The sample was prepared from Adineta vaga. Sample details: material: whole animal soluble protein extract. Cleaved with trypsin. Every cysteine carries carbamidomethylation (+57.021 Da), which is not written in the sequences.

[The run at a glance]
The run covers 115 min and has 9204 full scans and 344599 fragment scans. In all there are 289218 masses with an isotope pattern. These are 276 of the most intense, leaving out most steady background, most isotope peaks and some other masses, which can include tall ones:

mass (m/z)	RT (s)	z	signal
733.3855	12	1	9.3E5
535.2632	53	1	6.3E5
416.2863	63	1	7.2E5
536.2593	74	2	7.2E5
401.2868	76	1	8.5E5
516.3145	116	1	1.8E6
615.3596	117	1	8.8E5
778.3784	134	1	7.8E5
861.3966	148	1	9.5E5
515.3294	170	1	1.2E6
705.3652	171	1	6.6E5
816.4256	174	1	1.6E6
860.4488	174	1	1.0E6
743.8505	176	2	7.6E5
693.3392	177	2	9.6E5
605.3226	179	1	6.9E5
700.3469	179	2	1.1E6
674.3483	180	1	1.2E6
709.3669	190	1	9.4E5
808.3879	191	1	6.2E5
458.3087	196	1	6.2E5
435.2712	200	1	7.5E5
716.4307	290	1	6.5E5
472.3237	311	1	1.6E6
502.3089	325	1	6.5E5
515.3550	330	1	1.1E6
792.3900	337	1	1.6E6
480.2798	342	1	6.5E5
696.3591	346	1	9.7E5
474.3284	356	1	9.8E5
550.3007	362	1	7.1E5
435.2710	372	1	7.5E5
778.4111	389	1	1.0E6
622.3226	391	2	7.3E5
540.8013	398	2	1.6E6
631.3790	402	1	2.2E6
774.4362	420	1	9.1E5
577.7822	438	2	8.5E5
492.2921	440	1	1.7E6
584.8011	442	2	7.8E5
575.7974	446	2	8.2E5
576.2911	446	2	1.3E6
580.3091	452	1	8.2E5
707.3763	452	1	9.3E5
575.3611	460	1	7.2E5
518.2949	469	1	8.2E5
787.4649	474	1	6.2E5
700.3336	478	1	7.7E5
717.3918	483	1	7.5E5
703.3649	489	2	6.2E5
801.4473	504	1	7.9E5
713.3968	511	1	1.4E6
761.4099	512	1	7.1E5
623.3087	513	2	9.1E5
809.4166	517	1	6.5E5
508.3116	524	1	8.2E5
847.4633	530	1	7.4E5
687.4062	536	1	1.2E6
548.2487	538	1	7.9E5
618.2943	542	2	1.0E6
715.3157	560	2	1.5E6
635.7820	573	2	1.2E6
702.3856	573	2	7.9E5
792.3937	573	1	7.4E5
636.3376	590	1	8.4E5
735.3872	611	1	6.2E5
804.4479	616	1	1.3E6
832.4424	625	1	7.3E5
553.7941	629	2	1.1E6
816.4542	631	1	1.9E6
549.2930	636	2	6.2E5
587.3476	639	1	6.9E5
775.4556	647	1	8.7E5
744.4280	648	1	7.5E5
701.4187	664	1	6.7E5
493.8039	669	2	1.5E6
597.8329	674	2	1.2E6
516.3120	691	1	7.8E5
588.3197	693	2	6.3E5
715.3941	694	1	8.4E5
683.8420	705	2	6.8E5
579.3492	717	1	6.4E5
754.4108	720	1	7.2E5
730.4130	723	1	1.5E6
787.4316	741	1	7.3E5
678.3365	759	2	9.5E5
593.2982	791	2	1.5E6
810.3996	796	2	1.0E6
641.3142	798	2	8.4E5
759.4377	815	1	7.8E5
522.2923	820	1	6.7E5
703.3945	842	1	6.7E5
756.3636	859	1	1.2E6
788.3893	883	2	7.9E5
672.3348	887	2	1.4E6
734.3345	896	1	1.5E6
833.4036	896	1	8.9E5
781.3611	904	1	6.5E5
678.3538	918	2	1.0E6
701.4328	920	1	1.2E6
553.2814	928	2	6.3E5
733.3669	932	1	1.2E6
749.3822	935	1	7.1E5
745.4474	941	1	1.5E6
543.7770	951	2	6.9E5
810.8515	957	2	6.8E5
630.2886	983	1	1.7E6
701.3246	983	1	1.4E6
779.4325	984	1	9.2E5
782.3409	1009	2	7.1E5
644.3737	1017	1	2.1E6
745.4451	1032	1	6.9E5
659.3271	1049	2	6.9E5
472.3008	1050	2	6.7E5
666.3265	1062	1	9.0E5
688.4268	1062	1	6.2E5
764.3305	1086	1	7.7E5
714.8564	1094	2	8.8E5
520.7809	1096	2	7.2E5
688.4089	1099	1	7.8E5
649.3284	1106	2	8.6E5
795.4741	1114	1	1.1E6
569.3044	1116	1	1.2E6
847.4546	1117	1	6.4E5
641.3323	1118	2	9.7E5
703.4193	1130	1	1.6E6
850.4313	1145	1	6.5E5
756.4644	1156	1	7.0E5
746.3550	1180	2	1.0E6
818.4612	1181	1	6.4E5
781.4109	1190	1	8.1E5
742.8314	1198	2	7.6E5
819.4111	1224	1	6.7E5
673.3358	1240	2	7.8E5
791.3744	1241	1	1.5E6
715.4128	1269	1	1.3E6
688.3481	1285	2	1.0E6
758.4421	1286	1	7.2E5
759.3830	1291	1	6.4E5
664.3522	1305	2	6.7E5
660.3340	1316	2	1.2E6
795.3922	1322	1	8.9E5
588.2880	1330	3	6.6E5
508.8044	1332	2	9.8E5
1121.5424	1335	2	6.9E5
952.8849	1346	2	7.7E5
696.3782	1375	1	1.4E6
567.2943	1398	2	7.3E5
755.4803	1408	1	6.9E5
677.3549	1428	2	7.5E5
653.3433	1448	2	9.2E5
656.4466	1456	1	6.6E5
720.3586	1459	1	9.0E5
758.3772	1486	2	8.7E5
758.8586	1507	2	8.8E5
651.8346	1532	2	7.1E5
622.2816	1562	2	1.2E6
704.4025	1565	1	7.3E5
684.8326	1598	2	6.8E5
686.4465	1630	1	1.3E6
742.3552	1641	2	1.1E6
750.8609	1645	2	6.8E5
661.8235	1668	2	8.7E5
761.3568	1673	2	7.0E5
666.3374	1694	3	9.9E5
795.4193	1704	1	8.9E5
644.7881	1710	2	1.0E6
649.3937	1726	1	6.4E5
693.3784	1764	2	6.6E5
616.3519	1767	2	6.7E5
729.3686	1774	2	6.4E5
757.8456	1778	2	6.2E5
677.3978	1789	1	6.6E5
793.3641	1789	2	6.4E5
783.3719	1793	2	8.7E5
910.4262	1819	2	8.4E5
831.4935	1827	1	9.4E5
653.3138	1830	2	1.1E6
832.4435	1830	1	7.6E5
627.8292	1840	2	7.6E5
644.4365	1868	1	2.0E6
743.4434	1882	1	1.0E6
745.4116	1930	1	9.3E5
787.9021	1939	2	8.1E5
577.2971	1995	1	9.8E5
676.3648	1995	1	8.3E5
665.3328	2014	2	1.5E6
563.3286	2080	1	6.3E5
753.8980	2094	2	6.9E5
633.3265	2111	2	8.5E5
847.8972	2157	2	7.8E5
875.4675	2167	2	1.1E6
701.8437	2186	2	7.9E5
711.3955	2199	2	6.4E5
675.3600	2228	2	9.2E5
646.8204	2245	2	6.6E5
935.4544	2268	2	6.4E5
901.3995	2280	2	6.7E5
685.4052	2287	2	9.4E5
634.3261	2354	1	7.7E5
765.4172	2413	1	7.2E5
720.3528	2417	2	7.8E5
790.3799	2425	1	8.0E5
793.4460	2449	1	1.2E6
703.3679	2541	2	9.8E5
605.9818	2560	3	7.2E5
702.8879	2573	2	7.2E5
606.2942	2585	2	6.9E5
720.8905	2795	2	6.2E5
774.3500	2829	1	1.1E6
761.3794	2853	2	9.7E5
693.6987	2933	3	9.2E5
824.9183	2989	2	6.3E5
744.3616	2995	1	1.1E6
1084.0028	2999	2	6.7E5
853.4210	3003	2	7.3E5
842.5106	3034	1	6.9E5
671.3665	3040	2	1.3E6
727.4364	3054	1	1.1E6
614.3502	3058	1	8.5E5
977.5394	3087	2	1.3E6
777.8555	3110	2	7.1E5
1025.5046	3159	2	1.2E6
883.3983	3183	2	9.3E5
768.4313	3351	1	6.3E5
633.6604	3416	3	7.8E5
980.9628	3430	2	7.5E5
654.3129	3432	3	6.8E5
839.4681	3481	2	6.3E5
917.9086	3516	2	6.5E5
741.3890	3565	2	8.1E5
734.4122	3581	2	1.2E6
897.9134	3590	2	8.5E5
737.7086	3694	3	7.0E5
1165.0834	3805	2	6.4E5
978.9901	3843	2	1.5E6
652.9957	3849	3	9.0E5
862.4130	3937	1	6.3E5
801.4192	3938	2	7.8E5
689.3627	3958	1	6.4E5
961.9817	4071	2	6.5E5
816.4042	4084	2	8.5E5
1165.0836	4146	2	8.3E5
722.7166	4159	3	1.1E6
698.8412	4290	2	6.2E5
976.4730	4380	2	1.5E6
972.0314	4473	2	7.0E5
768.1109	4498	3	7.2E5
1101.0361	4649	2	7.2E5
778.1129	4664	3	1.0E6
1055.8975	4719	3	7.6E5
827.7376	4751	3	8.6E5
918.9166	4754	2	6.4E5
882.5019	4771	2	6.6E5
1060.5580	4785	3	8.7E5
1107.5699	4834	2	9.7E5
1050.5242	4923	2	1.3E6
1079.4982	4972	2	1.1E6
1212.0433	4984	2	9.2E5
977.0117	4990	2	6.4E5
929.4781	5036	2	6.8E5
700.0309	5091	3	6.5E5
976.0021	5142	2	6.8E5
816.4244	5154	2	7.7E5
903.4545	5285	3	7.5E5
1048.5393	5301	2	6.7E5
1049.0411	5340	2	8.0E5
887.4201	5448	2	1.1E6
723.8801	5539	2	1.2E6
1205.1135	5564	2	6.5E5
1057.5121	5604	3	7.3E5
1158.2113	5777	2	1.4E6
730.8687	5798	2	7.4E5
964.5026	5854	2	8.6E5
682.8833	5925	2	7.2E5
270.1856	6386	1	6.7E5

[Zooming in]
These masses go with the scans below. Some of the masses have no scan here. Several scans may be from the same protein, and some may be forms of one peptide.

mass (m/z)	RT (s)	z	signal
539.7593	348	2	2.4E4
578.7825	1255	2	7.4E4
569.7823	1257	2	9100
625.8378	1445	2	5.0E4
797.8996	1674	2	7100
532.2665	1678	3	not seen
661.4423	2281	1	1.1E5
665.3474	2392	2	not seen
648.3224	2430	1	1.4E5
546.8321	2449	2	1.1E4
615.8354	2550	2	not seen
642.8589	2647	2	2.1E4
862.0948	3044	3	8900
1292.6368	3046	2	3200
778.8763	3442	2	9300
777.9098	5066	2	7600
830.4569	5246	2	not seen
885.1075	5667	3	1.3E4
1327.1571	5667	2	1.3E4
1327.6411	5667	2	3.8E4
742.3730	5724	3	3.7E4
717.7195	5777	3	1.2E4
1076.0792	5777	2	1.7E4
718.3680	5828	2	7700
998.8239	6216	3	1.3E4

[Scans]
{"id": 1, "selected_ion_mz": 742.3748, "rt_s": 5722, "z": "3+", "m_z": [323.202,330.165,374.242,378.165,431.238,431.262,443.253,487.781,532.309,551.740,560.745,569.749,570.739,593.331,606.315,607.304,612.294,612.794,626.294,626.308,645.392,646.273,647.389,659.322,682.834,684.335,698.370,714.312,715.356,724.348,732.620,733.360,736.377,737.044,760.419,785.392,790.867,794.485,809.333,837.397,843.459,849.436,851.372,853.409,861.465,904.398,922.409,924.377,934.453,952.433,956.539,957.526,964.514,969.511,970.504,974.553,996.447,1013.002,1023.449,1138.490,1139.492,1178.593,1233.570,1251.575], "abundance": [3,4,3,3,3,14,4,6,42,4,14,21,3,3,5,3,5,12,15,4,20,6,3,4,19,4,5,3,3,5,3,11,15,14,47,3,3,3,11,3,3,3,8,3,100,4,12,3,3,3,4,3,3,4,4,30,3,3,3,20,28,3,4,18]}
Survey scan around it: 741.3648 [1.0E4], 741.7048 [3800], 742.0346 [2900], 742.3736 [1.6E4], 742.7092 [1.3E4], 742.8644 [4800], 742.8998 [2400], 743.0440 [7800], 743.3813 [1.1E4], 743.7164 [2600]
Fragment ions: 431.238 b8^2, 487.781 b9^2, 560.745 y10-H2O^2, 569.749 y10^2, 626.294 y11^2, 682.834 y12^2, 724.348 y13-H2O^2, 733.360 y13^2, 736.377 precursor-H2O^3, 760.419 b7, 843.459 b8-H2O, 861.465 b8, 956.539 b9-H2O, 957.526 b9-NH3, 974.553 b9, 1138.490 y10, 1139.492 y10 iso1, 1233.570 y11-H2O, 1251.575 y11
Hits:
* M(+15.99)RGAKLSTLLHN(-17.03)SAECPNVK (prob. 20%)
* M(+15.99)RGAKLSTLLHNSAECPN(-17.03)VK (prob. 20%)
The fragments leave the site open.

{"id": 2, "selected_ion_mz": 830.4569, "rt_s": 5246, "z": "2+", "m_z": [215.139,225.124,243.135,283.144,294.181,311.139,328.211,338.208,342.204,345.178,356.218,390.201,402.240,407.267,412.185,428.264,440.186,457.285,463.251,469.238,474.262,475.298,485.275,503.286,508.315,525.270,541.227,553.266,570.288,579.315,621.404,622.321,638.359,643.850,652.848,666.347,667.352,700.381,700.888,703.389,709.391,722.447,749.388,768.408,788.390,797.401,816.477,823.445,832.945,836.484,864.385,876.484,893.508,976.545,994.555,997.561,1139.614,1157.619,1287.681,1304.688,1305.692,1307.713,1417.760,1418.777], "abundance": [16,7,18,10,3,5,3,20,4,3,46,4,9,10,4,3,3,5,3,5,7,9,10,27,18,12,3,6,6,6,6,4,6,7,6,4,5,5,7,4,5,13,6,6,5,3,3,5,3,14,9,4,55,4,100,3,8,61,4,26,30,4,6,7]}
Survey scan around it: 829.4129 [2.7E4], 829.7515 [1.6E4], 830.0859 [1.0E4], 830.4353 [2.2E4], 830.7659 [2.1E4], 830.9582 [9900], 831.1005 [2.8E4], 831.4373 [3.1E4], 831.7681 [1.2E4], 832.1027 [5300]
Fragment ions: 215.139 a2, 225.124 b2-H2O, 243.135 b2, 283.144 int FY-CO, 294.181 y2, 311.139 int FY, 338.208 b3-H2O, 356.218 b3, 407.267 y3, 412.185 int FYT, 485.275 b4-H2O, 503.286 b4, 508.315 y4, 525.270 int LFYT, 579.315 y10^2, 621.404 y5, 638.359 a5, 643.850 y11-H2O^2, 652.848 y11^2, 666.347 b5, 700.381 y12-H2O^2, 700.888 y12-H2O^2 iso1, 709.391 y12^2, 722.447 y6, 749.388 b6-H2O, 836.484 y7, 876.484 y8-NH3, 893.508 y8, 976.545 y9-H2O, 994.555 y9, 1139.614 y10-H2O, 1157.619 y10, 1304.688 y11, 1305.692 y11 iso1, 1417.760 y12
Hits:
* EILFYTGNTLTLFK (prob. 99%)

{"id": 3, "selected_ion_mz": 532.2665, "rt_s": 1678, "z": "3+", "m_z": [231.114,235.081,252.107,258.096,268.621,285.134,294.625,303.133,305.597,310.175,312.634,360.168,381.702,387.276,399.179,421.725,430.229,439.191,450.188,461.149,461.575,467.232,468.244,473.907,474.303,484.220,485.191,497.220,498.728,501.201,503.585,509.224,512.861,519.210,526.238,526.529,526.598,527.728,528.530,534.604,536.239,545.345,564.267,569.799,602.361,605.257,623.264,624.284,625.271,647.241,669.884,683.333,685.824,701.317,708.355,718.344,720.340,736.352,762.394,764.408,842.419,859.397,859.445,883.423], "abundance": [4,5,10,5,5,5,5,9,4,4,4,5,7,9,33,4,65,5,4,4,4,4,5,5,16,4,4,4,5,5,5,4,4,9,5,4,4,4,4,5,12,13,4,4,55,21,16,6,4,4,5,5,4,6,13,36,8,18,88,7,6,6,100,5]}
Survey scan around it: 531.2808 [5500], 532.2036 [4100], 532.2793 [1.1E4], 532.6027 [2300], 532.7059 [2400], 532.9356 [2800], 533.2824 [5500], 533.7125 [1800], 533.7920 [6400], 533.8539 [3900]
Fragment ions: 235.081 b2-NH3, 252.107 b2, 268.621 b4^2, 285.134 int HF, 303.133 b5-H2O^2, 360.168 b6-NH3^2, 381.702 y7^2, 387.276 y3, 399.179 b3, 430.229 y8^2, 474.303 y4, 497.220 b8^2, 509.224 int HFHS, 519.210 b4-NH3, 526.598 precursor-NH3^3, 536.239 b4, 545.345 y5, 602.361 y6, 605.257 b5-H2O, 623.264 b5, 708.355 a6, 718.344 b6-H2O, 736.352 b6, 762.394 y7, 842.419 y8-NH3, 859.445 y8
Hits:
* NHFHSLPCGASVIR (prob. 99%)

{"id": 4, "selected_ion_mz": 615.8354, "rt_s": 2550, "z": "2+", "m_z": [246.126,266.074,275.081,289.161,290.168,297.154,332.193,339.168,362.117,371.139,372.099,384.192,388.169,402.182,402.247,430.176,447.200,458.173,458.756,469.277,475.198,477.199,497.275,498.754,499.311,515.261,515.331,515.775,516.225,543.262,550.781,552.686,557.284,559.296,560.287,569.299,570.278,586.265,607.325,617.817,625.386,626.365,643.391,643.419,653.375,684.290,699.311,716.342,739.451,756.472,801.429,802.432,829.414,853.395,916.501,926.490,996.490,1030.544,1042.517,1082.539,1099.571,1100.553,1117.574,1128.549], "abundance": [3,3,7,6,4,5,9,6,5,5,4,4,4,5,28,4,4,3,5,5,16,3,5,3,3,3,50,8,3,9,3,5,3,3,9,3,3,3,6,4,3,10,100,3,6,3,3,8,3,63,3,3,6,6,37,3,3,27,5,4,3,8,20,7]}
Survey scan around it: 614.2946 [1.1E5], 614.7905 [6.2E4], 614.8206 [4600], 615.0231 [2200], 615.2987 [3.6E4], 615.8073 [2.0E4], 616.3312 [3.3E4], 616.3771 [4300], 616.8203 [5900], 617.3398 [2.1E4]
Fragment ions: 275.081 int NC, 289.161 y2, 297.154 b3-H2O, 402.182 int CIQ, 402.247 y3, 447.200 a4, 458.173 b4-NH3, 458.756 y7^2, 469.277 int QILN, 475.198 b4, 515.261 int CIQI, 515.331 y4, 515.775 y8^2, 516.225 int NCIQ, 550.781 y9-NH3^2, 559.296 y9^2, 570.278 b5-H2O, 607.325 precursor-NH3^2, 626.365 y5-NH3, 643.391 y5, 699.311 b6-NH3, 716.342 b6, 739.451 y6-NH3, 756.472 y6, 801.429 a7, 802.432 a7 iso1, 829.414 b7, 916.501 y7, 1030.544 y8, 1099.571 y9-H2O, 1100.553 y9-NH3, 1117.574 y9
Hits:
* LSNCIQILNR (prob. 99%)

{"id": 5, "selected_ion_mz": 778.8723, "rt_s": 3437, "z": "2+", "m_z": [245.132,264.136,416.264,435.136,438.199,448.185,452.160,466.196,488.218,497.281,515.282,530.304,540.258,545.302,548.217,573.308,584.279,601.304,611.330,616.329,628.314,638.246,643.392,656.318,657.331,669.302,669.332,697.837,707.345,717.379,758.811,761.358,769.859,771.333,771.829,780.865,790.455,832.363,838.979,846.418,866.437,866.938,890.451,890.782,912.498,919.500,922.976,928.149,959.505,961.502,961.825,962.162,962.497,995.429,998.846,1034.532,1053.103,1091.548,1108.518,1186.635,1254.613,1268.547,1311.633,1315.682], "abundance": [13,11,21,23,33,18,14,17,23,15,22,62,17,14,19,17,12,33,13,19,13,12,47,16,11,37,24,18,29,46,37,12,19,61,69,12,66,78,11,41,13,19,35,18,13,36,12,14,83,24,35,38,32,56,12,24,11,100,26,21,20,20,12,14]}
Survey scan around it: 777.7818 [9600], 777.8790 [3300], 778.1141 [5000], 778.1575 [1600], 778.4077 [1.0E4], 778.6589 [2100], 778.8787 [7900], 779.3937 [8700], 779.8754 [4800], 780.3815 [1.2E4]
Fragment ions: 416.264 y3, 438.199 a5, 448.185 b5-H2O, 466.196 b5, 530.304 y4, 638.246 b7, 643.392 y5, 656.318 y11^2, 697.837 y12-H2O^2, 769.859 precursor-H2O^2, 790.455 y6, 919.500 y7, 1034.532 y8, 1091.548 y9, 1254.613 y10, 1311.633 y11
Hits:
* GSTGYGDEFLNQIR (prob. 75%)

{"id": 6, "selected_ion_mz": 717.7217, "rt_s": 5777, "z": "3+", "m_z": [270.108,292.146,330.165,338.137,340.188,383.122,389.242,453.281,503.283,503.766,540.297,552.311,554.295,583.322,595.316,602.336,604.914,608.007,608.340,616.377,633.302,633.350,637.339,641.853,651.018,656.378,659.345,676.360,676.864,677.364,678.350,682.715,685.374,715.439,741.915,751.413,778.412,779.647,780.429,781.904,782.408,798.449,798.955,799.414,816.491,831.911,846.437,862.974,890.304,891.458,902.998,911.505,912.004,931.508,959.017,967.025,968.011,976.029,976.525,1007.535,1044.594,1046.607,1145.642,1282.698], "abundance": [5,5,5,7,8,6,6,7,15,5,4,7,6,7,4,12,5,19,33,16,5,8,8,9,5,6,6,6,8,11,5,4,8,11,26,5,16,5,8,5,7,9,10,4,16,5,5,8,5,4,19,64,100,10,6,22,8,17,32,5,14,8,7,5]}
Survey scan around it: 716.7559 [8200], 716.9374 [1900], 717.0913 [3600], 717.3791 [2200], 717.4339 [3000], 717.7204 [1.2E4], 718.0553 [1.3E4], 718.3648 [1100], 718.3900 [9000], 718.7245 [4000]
Fragment ions: 330.165 b3, 340.188 int LEP, 389.242 y3, 503.283 y4, 503.766 b9^2, 554.295 b10^2, 608.007 y16^3, 608.340 y16^3 iso1, 616.377 y5, 633.350 y11-NH3^2, 641.853 y11^2, 651.018 y17^3, 659.345 b12-H2O^2, 676.360 y12-H2O^2, 676.864 y12-NH3^2, 677.364 int PEILSH, 685.374 y12^2, 715.439 y6, 741.915 y13^2, 798.449 y14^2, 798.955 y14^2 iso1, 816.491 y7, 862.974 y15^2, 902.998 y16-NH3^2, 911.505 y16^2, 912.004 y16^2 iso1, 931.508 y8, 967.025 y17-H2O^2, 976.029 y17^2, 976.525 y17^2 iso1, 1044.594 y9, 1145.642 y10, 1282.698 y11
Hits:
* SLEPEILSHTIDTVLNELK (prob. 99%)

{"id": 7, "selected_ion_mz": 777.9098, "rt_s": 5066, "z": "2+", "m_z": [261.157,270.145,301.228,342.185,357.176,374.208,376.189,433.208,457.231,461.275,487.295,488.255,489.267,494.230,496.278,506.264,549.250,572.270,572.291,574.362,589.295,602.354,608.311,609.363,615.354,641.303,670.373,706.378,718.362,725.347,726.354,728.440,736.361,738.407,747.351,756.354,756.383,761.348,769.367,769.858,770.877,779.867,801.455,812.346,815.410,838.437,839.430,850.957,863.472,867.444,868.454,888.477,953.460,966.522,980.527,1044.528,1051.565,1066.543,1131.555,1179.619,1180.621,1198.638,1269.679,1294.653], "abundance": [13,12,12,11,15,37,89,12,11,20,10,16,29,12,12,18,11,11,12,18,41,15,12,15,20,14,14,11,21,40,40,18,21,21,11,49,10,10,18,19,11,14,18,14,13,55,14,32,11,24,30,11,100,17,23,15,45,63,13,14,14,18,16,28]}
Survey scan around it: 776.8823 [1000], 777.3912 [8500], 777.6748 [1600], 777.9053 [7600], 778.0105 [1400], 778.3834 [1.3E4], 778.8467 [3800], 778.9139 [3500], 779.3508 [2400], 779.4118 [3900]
Fragment ions: 261.157 b2, 376.189 b3, 457.231 int DLID, 461.275 a4, 489.267 b4, 496.278 y4, 574.362 a5, 602.354 b5, 725.347 y6, 838.437 y7, 953.460 y8, 1066.543 y9, 1179.619 y10, 1180.621 y10 iso1, 1294.653 y11
Hits:
* LFDLIDINDSVYK (prob. 99%)

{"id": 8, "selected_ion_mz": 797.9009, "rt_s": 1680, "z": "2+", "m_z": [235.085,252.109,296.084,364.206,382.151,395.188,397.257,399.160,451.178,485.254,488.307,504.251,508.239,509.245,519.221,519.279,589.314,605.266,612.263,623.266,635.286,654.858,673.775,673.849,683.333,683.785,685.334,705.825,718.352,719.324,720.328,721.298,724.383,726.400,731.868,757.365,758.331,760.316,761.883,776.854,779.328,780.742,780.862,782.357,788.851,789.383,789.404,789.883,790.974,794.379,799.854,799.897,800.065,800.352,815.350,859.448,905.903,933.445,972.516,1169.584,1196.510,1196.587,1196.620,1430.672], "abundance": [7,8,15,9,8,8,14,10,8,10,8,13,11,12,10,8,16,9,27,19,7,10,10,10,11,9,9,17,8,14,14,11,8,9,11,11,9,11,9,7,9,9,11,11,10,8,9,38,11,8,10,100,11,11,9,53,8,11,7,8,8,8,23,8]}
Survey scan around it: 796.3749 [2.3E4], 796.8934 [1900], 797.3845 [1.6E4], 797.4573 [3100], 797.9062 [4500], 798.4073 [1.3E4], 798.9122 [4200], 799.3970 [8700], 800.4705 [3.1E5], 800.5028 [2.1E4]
The same neutral mass as scan 3, in a different charge state and at about the same time. Recurring here: that scan's b2, b5 and y8.
Fragment ions: 235.085 b2-NH3, 252.109 b2, 382.151 b3-NH3, 485.254 int FHSL, 605.266 b5-H2O, 623.266 b5, 718.352 b6-H2O, 719.324 b6-NH3, 731.868 y13-H2O^2, 789.383 precursor-NH3^2, 859.448 y8, 972.516 y9, 1196.620 y11
Hits:
* NHFHSLPCGASVIR (prob. 90%)

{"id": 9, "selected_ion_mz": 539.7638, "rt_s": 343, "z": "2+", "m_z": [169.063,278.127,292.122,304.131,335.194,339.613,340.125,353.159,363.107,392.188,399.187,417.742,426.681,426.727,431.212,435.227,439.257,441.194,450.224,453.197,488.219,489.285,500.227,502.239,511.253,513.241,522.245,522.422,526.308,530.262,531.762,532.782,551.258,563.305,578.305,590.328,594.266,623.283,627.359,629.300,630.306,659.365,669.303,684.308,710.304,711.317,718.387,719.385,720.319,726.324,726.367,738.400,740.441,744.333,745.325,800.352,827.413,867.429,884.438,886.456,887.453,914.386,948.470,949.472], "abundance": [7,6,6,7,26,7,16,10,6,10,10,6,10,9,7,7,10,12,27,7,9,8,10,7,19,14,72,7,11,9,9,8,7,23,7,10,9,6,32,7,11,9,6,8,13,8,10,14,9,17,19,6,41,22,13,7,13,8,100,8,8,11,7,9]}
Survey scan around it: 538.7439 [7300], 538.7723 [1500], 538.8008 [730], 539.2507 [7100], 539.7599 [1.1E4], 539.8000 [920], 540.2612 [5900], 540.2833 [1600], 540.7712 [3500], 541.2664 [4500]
Fragment ions: 335.194 y3, 353.159 b4, 435.227 int GTYL, 450.224 y4, 502.239 y9-H2O^2, 511.253 y9^2, 563.305 y5, 629.300 b6, 726.324 b7-H2O, 726.367 y6, 744.333 b7, 827.413 y7, 884.438 y8
Hits:
* GHGTYLDSTK (prob. 99%)

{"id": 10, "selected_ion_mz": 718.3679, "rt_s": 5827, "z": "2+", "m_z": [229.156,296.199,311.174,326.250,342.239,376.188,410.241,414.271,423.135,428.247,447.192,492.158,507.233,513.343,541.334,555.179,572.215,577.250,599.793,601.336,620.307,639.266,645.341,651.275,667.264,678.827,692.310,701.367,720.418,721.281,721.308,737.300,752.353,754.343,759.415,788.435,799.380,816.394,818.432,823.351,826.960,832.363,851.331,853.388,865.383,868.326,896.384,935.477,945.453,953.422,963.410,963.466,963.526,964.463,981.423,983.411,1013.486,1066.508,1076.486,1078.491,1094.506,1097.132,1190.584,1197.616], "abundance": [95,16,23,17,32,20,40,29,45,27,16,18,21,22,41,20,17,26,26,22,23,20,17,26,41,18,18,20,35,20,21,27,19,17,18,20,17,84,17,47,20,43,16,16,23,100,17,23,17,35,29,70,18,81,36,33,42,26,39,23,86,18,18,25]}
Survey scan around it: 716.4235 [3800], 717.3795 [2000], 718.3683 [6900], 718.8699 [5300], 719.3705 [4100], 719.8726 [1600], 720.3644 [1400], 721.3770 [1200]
Fragment ions: 229.156 y2, 296.199 b3-H2O, 342.239 y3, 423.135 int CDF, 513.343 a6, 541.334 b6, 701.367 b7, 816.394 b8, 945.453 b9-H2O, 963.466 b9, 964.463 b9 iso1, 1066.508 a10, 1076.486 b10-H2O, 1094.506 b10
Hits:
* ILSAGVCDFMLPL (prob. 99%)

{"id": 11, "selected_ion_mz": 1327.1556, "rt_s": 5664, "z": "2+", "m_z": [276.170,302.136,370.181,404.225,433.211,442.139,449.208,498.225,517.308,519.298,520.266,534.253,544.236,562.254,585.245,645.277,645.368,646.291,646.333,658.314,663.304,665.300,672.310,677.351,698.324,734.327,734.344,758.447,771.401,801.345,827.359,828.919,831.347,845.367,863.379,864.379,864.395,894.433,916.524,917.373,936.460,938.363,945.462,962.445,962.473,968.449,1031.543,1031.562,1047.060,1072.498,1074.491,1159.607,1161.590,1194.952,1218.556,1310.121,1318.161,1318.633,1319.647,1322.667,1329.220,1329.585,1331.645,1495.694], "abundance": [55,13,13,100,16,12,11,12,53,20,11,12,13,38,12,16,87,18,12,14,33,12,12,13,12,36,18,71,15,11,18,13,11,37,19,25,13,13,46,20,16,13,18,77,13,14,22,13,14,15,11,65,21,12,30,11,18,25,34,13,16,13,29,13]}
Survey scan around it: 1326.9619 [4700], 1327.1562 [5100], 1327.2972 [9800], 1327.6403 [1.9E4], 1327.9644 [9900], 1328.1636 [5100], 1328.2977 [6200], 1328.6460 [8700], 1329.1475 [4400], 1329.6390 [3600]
Fragment ions: 276.170 y2, 302.136 int TAE, 404.225 y3, 433.211 int GDLF, 517.308 y4, 534.253 a5, 544.236 b5-H2O, 562.254 b5, 645.277 b6-H2O, 645.368 y5, 663.304 b6, 734.344 b7, 758.447 y6, 845.367 b8-H2O, 863.379 b8, 916.524 y8, 962.445 b9, 1031.543 y9, 1072.498 b10-H2O, 1159.607 y10, 1218.556 b11, 1318.161 precursor-H2O^2, 1318.633 precursor-NH3^2, 1322.667 y11, 1331.645 b12
Hits:
* EGDLFTAEVQQIYQDGTLQLQTR (prob. 99%)

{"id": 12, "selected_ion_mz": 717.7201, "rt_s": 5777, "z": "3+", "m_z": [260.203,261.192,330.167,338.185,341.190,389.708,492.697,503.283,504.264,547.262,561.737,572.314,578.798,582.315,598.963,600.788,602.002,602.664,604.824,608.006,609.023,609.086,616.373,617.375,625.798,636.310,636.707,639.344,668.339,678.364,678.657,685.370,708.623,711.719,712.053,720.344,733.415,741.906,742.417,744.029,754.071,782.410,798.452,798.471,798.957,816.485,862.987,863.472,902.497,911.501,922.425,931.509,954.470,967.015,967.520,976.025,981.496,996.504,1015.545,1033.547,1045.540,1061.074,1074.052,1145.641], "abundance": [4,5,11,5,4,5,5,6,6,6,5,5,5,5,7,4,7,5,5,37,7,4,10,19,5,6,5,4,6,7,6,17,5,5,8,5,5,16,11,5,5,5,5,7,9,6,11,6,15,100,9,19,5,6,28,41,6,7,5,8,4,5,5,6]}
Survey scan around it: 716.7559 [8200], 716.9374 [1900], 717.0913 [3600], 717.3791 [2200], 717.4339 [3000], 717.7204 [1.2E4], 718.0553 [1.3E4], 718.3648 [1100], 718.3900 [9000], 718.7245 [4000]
Same precursor as scan 6 and at about the same time. The peaks in common include scan 6's y10, y12^2, y13^2, y14^2, y15^2, y16^2, y16^3 and y17^2.
Fragment ions: 330.167 b3, 338.185 int LSH, 503.283 y4, 608.006 y16^3, 616.373 y5, 668.339 b12^2, 685.370 y12^2, 711.719 precursor-H2O^3, 712.053 precursor-NH3^3, 741.906 y13^2, 798.452 y14^2, 798.471 y7-H2O, 798.957 y14^2 iso1, 816.485 y7, 862.987 y15^2, 902.497 y16-H2O^2, 911.501 y16^2, 931.509 y8, 967.015 y17-H2O^2, 967.520 y17-NH3^2, 976.025 y17^2, 1145.641 y10
Hits:
* SLEPEILSHTIDTVLNELK (prob. 99%)

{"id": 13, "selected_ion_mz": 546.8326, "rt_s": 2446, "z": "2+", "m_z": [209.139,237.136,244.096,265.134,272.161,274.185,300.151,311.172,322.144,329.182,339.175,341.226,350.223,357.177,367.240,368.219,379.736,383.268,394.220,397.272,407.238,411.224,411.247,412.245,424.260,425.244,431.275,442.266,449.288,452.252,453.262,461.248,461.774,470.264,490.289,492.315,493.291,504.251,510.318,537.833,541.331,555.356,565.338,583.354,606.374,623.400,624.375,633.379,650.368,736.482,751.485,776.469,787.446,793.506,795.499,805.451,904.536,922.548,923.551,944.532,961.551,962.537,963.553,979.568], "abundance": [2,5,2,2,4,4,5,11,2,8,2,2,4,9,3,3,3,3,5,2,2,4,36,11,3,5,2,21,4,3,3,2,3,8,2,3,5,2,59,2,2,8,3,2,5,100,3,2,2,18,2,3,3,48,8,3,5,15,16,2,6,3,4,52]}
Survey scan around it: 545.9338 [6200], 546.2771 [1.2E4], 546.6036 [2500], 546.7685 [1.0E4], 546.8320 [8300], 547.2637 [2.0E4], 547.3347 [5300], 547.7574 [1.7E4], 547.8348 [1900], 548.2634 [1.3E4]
Fragment ions: 209.139 int VH-CO, 237.136 int VH, 272.161 a3, 274.185 y2, 300.151 b3, 329.182 a4, 357.177 b4, 383.268 int GILV, 394.220 y3-NH3, 411.247 y3, 442.266 a5, 449.288 int LVHV, 452.252 b5-H2O, 453.262 y8-NH3^2, 461.774 y8^2, 470.264 b5, 490.289 y9^2, 493.291 y4-NH3, 510.318 y4, 565.338 b6-H2O, 583.354 b6, 606.374 y5-NH3, 623.400 y5, 736.482 y6, 776.469 y7-NH3, 793.506 y7, 904.536 y8-H2O, 922.548 y8, 923.551 y8 iso1, 961.551 y9-H2O, 962.537 y9-NH3, 979.568 y9
Hits:
* LGEGILVHVR (prob. 99%)

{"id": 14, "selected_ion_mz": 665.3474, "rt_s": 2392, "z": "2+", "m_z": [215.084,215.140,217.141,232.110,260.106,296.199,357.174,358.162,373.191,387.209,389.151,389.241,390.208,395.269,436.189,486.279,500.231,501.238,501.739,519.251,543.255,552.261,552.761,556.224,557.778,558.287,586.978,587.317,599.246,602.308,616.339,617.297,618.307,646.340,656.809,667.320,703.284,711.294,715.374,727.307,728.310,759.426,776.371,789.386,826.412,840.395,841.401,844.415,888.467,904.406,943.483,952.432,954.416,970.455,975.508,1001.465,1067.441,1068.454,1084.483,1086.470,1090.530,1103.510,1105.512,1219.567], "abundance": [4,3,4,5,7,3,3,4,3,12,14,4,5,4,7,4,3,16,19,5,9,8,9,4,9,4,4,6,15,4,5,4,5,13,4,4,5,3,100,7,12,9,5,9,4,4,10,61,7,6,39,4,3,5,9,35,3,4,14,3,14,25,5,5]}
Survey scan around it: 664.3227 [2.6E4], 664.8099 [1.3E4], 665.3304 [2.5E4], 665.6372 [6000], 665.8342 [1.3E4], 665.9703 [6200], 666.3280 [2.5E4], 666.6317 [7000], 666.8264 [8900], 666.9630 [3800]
Fragment ions: 232.110 int CV-CO, 260.106 int CV, 373.191 int LCV, 387.209 b3, 389.151 int CVE, 390.208 y3, 486.279 b4, 501.238 y4-H2O, 519.251 y4, 543.255 y9-H2O^2, 552.261 y9^2, 552.761 y9^2 iso1, 715.374 y6, 826.412 y7-H2O, 844.415 y7, 943.483 y8, 1103.510 y9
Hits:
* LLCVEPVENTR (prob. 99%)
Likely co-fragmented peptide: MLDQLQYCEK (2+, m/z 664.31): 436.189 y3, 599.246 y4, 727.307 y5, 840.395 y6

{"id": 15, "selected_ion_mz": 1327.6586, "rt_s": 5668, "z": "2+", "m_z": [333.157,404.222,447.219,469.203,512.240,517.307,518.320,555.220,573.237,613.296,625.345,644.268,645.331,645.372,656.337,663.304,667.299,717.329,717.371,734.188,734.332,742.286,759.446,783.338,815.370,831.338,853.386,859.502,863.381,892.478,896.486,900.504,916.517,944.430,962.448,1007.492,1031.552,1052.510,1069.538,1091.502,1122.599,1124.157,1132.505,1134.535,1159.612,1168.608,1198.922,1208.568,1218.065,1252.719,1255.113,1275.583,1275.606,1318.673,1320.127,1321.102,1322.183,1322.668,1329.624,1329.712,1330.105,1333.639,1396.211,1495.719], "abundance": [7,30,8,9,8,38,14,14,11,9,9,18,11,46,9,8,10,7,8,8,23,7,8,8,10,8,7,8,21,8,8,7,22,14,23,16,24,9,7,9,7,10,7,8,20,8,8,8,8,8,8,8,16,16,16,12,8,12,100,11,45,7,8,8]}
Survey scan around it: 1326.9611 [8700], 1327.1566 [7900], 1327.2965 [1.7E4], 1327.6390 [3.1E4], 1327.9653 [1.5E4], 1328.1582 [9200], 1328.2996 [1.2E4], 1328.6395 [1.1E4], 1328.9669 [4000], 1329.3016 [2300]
Fragment ions: 404.222 y3, 517.307 y4, 645.372 y5, 663.304 b6, 734.332 b7, 859.502 y7, 863.381 b8, 916.517 y8, 944.430 b9-H2O, 962.448 b9, 1031.552 y9, 1159.612 y10, 1322.668 y11
Hits:
* EGDLFTAEVQQIYQDGTLQLQTR with an M+1 precursor (prob. 65%)
* EGDLFTAEVQ(+0.98)QIYQDGTLQLQTR (prob. 15%)
* EGDLFTAEVQQ(+0.98)IYQDGTLQLQTR (prob. 5%)

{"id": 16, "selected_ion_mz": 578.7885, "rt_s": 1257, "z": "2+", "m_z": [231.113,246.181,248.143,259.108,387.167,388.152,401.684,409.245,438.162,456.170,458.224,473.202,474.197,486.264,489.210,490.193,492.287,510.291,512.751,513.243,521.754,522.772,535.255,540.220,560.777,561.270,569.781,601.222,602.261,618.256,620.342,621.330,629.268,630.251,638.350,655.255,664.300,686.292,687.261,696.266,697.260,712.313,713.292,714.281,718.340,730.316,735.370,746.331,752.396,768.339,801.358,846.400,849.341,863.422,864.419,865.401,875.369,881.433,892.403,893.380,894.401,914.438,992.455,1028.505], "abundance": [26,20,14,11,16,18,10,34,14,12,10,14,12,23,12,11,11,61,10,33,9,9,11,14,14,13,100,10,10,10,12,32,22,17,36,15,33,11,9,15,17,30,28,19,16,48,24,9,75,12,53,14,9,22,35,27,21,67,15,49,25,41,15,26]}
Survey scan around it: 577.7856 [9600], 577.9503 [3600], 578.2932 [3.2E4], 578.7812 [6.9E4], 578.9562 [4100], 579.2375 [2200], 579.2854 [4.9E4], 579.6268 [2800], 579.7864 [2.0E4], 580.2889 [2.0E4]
Fragment ions: 246.181 y2, 248.143 a2, 259.108 b2-NH3, 387.167 b3-H2O, 388.152 b3-NH3, 409.245 y3, 473.202 int Q(+0.98)NQT, 492.287 y4-H2O, 510.291 y4, 569.781 precursor-H2O^2, 620.342 y5-H2O, 621.330 y5-NH3, 629.268 b5-H2O, 630.251 b5-NH3, 638.350 y5, 730.316 b6-H2O, 735.370 y6-NH3, 752.396 y6, 863.422 y7-H2O, 864.419 y7-NH3, 881.433 y7, 893.380 b7-H2O, 992.455 b8-H2O, 1028.505 y8
Hits:
* QFQ(+0.98)NQTYVK (prob. 98%)

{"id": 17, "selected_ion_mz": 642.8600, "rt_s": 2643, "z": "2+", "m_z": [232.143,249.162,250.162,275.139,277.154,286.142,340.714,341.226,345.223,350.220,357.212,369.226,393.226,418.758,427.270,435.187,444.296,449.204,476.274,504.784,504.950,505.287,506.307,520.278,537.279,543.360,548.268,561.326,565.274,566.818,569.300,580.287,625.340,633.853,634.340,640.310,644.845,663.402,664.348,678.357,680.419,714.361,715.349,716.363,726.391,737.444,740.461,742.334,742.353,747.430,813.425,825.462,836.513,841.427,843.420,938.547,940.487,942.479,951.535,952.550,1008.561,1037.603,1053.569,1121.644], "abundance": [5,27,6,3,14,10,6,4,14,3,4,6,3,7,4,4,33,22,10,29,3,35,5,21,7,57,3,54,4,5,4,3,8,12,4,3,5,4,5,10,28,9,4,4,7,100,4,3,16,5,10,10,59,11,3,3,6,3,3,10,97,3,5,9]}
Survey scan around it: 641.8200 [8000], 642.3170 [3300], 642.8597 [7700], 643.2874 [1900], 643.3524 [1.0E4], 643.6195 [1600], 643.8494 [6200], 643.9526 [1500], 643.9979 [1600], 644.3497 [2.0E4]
Fragment ions: 232.143 y2, 249.162 a2, 277.154 b2, 286.142 int LGD, 340.714 y6^2, 345.223 y3, 369.226 y7^2, 393.226 int VGHV, 418.758 y8^2, 427.270 y4-NH3, 444.296 y4, 449.204 b4, 476.274 y9^2, 504.784 y10^2, 505.287 y10^2 iso1, 520.278 a5, 543.360 y5, 548.268 b5, 561.326 y11^2, 633.853 precursor-H2O^2, 634.340 precursor-NH3^2, 663.402 y6-NH3, 680.419 y6, 714.361 a7, 737.444 y7, 742.353 b7, 813.425 a8, 836.513 y8, 841.427 b8, 940.487 b9, 951.535 y9, 1008.561 y10, 1053.569 b10, 1121.644 y11
Hits:
* YLGDVGHVVIGR (prob. 99%)

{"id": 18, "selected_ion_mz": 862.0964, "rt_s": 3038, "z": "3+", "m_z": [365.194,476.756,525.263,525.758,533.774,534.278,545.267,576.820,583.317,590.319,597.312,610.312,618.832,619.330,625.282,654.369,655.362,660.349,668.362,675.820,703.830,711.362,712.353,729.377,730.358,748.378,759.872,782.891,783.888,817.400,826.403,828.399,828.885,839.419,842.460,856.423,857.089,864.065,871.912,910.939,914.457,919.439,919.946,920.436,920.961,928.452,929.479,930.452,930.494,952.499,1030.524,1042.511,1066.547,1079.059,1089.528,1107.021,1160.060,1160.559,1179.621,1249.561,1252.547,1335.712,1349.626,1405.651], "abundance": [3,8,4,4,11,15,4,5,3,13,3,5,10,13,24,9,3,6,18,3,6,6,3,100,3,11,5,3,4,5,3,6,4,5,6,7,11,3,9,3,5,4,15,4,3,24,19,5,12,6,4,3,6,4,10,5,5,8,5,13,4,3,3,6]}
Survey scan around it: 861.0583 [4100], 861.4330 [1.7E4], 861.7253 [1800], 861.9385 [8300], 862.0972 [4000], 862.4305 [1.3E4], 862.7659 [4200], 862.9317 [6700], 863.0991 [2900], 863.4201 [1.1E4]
Fragment ions: 365.194 y6^2, 476.756 b8^2, 525.263 b9-NH3^2, 533.774 b9^2, 545.267 y9^2, 590.319 b10^2, 597.312 b5, 610.312 b11-NH3^2, 618.832 b11^2, 619.330 b11^2 iso1, 625.282 y10^2, 668.362 b12^2, 711.362 b6, 712.353 y6-NH3, 729.377 y6, 748.378 b13^2, 759.872 y13^2, 828.399 b14^2, 839.419 b7, 842.460 y7, 856.423 precursor-NH3^3, 871.912 b15^2, 919.439 b16-H2O^2, 919.946 b16-NH3^2, 928.452 b16^2, 929.479 y8, 952.499 b8, 1066.547 b9, 1089.528 y9, 1160.060 y20^2, 1160.559 y20^2 iso1, 1179.621 b10, 1249.561 y10, 1335.712 b12, 1405.651 y12
Hits:
* HKPYANQINLGVCCSIPEELNK (prob. 99%)

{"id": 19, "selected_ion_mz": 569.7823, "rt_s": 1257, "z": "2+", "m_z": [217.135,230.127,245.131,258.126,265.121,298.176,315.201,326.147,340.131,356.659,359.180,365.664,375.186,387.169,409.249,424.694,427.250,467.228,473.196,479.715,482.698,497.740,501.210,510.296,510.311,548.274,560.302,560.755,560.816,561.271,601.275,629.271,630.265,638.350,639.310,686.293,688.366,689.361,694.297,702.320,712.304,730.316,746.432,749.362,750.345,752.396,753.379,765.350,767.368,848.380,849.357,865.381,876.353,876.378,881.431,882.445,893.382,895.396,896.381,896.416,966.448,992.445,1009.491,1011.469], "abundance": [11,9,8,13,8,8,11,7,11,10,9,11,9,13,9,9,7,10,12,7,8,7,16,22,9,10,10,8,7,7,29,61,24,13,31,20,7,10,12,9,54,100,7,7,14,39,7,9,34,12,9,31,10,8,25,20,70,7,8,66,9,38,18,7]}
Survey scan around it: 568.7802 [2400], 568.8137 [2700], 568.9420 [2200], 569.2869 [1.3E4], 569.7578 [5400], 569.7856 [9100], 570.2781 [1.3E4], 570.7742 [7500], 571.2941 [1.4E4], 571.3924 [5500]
Relative to scan 16, the neutral mass is about 18.01 Da lighter. Shared peaks include scan 16's y3, y4, y5 and y6.
Fragment ions: 265.121 int TY, 387.169 b3, 409.249 y3, 501.210 b4, 510.296 y4, 561.271 precursor-NH3^2, 601.275 a5, 629.271 b5, 638.350 y5, 702.320 a6, 712.304 b6-H2O, 730.316 b6, 752.396 y6, 865.381 a7, 876.353 b7-NH3, 893.382 b7, 992.445 b8
Hits:
* (-17.03)-QFQNQTYVK (prob. 99%)

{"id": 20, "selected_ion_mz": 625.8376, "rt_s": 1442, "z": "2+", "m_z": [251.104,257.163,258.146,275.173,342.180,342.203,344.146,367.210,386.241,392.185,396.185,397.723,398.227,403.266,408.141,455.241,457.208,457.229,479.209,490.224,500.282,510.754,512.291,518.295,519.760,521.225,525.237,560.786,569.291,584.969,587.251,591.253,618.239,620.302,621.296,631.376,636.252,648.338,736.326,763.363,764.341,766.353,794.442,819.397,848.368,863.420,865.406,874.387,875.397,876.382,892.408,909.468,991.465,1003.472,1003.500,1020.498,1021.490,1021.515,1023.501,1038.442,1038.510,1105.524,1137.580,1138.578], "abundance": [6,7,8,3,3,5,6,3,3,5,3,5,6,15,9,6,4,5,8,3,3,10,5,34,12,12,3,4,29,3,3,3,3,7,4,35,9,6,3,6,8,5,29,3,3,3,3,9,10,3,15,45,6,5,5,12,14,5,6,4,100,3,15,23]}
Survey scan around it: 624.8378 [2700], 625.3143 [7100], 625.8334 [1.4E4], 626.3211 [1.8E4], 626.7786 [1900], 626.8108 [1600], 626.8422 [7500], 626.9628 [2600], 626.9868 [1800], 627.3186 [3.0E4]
Fragment ions: 257.163 y2-H2O, 258.146 y2-NH3, 275.173 y2, 342.203 b3, 344.146 int VED, 386.241 y3-NH3, 392.185 int DYI, 397.723 y6^2, 403.266 y3, 408.141 int EDY, 455.241 y7^2, 457.229 b4, 500.282 y4-H2O, 510.754 y8-H2O^2, 518.295 y4, 519.760 y8^2, 521.225 int EDYI, 560.786 y9-NH3^2, 569.291 y9^2, 620.302 b5, 631.376 y5, 794.442 y6, 909.468 y7, 1020.498 y8-H2O, 1021.490 y8-NH3, 1038.510 y8, 1137.580 y9
Hits:
* IVEDYIDKQK (prob. 99%)

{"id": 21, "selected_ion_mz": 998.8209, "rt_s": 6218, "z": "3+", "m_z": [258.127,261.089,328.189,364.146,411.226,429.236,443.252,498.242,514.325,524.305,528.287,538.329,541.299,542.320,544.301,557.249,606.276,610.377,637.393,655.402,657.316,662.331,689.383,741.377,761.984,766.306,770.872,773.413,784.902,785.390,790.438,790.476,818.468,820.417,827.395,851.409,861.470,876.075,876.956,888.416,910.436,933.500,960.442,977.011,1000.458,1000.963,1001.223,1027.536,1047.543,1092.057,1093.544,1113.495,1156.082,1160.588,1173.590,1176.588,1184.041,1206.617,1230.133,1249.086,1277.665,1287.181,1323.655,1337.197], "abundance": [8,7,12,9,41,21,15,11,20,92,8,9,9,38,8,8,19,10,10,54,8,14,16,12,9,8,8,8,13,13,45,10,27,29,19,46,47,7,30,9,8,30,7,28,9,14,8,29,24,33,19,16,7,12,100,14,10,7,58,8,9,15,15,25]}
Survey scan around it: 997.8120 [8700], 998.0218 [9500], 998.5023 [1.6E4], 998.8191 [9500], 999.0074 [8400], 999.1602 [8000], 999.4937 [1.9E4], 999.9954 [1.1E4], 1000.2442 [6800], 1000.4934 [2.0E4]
Fragment ions: 364.146 b3, 606.276 b5, 662.331 y11^2, 689.383 y6, 766.306 b6, 773.413 y7-NH3, 790.438 y7, 861.470 y8, 1047.543 y9, 1113.495 b9, 1176.588 y10, 1323.655 y11
Hits:
* AYEELCTFVSSLGTIFEWATNDLSLK (prob. 90%)

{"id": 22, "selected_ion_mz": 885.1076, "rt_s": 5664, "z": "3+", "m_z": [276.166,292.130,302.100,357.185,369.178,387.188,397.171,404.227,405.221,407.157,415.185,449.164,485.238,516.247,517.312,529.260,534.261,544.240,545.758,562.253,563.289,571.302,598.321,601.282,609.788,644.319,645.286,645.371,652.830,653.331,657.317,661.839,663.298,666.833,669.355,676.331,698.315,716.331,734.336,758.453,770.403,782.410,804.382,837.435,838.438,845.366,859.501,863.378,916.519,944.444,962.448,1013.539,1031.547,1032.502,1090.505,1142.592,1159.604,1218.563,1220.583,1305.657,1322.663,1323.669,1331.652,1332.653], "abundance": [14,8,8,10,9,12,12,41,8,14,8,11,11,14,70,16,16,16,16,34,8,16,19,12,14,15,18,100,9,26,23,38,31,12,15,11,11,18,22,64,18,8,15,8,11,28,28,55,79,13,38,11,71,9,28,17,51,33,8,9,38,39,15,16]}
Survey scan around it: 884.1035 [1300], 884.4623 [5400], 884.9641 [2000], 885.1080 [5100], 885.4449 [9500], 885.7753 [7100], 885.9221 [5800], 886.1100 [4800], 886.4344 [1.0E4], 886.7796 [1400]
Same neutral mass as scan 11, in a different charge state and at about the same time. The peaks in common include scan 11's y3, y4, y5, y6, y8, y9, y10 and y11.
Fragment ions: 276.166 y2, 292.130 int YQ, 302.100 b3, 387.188 a4, 397.171 b4-H2O, 404.227 y3, 407.157 int YQD, 415.185 b4, 485.238 int EVQQ, 517.312 y4, 544.240 b5-H2O, 562.253 b5, 571.302 y10-H2O^2, 645.286 b6-H2O, 645.371 y5, 652.830 y11-H2O^2, 653.331 y11-NH3^2, 661.839 y11^2, 663.298 b6, 716.331 b7-H2O, 734.336 b7, 758.453 y6, 782.410 y13^2, 837.435 y14-H2O^2, 845.366 b8-H2O, 859.501 y7, 863.378 b8, 916.519 y8, 944.444 b9-H2O, 962.448 b9, 1013.539 y9-H2O, 1031.547 y9, 1090.505 b10, 1159.604 y10, 1218.563 b11, 1322.663 y11, 1323.669 y11 iso1, 1331.652 b12, 1332.653 b12 iso1
Hits:
* EGDLFTAEVQQIYQDGTLQLQTR (prob. 99%)

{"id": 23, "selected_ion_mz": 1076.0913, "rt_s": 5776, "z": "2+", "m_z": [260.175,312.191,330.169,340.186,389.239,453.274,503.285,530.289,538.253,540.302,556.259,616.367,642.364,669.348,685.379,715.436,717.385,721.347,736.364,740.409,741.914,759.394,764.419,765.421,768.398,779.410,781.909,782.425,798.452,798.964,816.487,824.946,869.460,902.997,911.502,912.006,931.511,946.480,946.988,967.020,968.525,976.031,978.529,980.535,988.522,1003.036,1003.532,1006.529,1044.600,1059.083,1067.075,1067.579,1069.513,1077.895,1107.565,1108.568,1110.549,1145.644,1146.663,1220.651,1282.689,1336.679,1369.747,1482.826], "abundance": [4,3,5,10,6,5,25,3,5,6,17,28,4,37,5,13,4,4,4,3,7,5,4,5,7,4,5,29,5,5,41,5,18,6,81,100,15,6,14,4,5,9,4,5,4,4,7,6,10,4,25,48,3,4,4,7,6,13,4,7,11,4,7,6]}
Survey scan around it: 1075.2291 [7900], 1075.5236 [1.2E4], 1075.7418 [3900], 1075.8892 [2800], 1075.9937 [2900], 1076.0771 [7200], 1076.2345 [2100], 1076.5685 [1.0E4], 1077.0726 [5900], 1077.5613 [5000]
Same neutral mass as scan 6, at another charge and at about the same time. Recurring here: scan 6's y9, y10, y11, y12^2, y13^2, y14^2, y16^2 and y17^2.
Fragment ions: 330.169 b3, 340.186 int LEP, 389.239 y3, 453.274 int PEIL, 503.285 y4, 538.253 b5-H2O, 540.302 int PEILS, 556.259 b5, 616.367 y5, 669.348 b6, 685.379 y12^2, 715.436 y6, 741.914 y13^2, 759.394 b14-H2O^2, 764.419 b7-H2O, 768.398 b14^2, 782.425 b7, 798.452 y14^2, 816.487 y7, 824.946 b15^2, 869.460 b8, 902.997 y16-NH3^2, 911.502 y16^2, 912.006 y16^2 iso1, 931.511 y8, 946.480 b17^2, 946.988 b17^2 iso1, 967.020 y17-H2O^2, 976.031 y17^2, 978.529 a9, 988.522 b9-H2O, 1003.036 b18^2, 1003.532 b18^2 iso1, 1006.529 b9, 1044.600 y9, 1067.075 precursor-H2O^2, 1067.579 precursor-NH3^2, 1107.565 b10, 1145.644 y10, 1220.651 b11, 1282.689 y11, 1369.747 y12, 1482.826 y13
Hits:
* SLEPEILSHTIDTVLNELK (prob. 99%)

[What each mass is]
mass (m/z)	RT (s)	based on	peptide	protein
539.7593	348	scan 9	GHGTYLDSTK	a variant or close relative of S1 motif domain-containing protein (A0A814CFH6)
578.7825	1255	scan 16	QFQ(+0.98)NQTYVK	a variant or close relative of GCS light chain (A0A813W2F6)
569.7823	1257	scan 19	(-17.03)-QFQNQTYVK	a variant or close relative of GCS light chain (A0A813W2F6)
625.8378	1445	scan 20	IVEDYIDKQK	GCS light chain (A0A813W2F6)
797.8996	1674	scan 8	NHFHSLPCGASVIR	S1 motif domain-containing protein (A0A814CFH6)
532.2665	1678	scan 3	NHFHSLPCGASVIR	S1 motif domain-containing protein (A0A814CFH6)
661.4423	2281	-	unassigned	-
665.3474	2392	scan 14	LLCVEPVENTR	S1 motif domain-containing protein (A0A814CFH6)
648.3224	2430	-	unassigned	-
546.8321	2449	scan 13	LGEGILVHVR	S1 motif domain-containing protein (A0A814CFH6)
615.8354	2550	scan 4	LSNCIQILNR	S1 motif domain-containing protein (A0A814CFH6)
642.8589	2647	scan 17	YLGDVGHVVIGR	S1 motif domain-containing protein (A0A814CFH6)
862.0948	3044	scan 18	HKPYANQINLGVCCSIPEELNK	GCS light chain (A0A813W2F6)
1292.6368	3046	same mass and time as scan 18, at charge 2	HKPYANQINLGVCCSIPEELNK	GCS light chain (A0A813W2F6)
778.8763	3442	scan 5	GSTGYGDEFLNQIR (uncertain)	-
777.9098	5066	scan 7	LFDLIDINDSVYK	Structural maintenance of chromosomes protein (A0A814CB91)
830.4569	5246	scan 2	EILFYTGNTLTLFK	GCS light chain (A0A813W2F6)
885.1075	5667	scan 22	EGDLFTAEVQQIYQDGTLQLQTR	S1 motif domain-containing protein (A0A814CFH6)
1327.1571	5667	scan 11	EGDLFTAEVQQIYQDGTLQLQTR	S1 motif domain-containing protein (A0A814CFH6)
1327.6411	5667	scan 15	EGDLFTAEVQQIYQDGTLQLQTR with an M+1 precursor (modification uncertain)	S1 motif domain-containing protein (A0A814CFH6)
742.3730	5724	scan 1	M(+15.99)RGAKLSTLLHN(-17.03)SAECPNVK (only a guess)	Structural maintenance of chromosomes protein (A0A814CB91), if the peptide is right
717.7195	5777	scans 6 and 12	SLEPEILSHTIDTVLNELK	a variant or close relative of GCS light chain (A0A813W2F6)
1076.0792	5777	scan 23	SLEPEILSHTIDTVLNELK	a variant or close relative of GCS light chain (A0A813W2F6)
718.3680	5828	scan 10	ILSAGVCDFMLPL	GCS light chain (A0A813W2F6)
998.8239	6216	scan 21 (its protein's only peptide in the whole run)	AYEELCTFVSSLGTIFEWATNDLSLK	Glycolipid transfer protein domain-containing protein (A0A813W6R6) (rests on one peptide)

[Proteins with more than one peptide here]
- Scans 2, 6, 10, 12, 16, 18, 19, 20 and 23: 6 peptides of GCS light chain (EDS130_LOCUS7041, A0A813W2F6, Adineta ricciae) or of its close relatives.
- Scans 3, 4, 8, 9, 11, 13, 14, 15, 17 and 22: 7 peptides of S1 motif domain-containing protein (EDS130_LOCUS11861, A0A814CFH6, Adineta ricciae) or of its close relatives.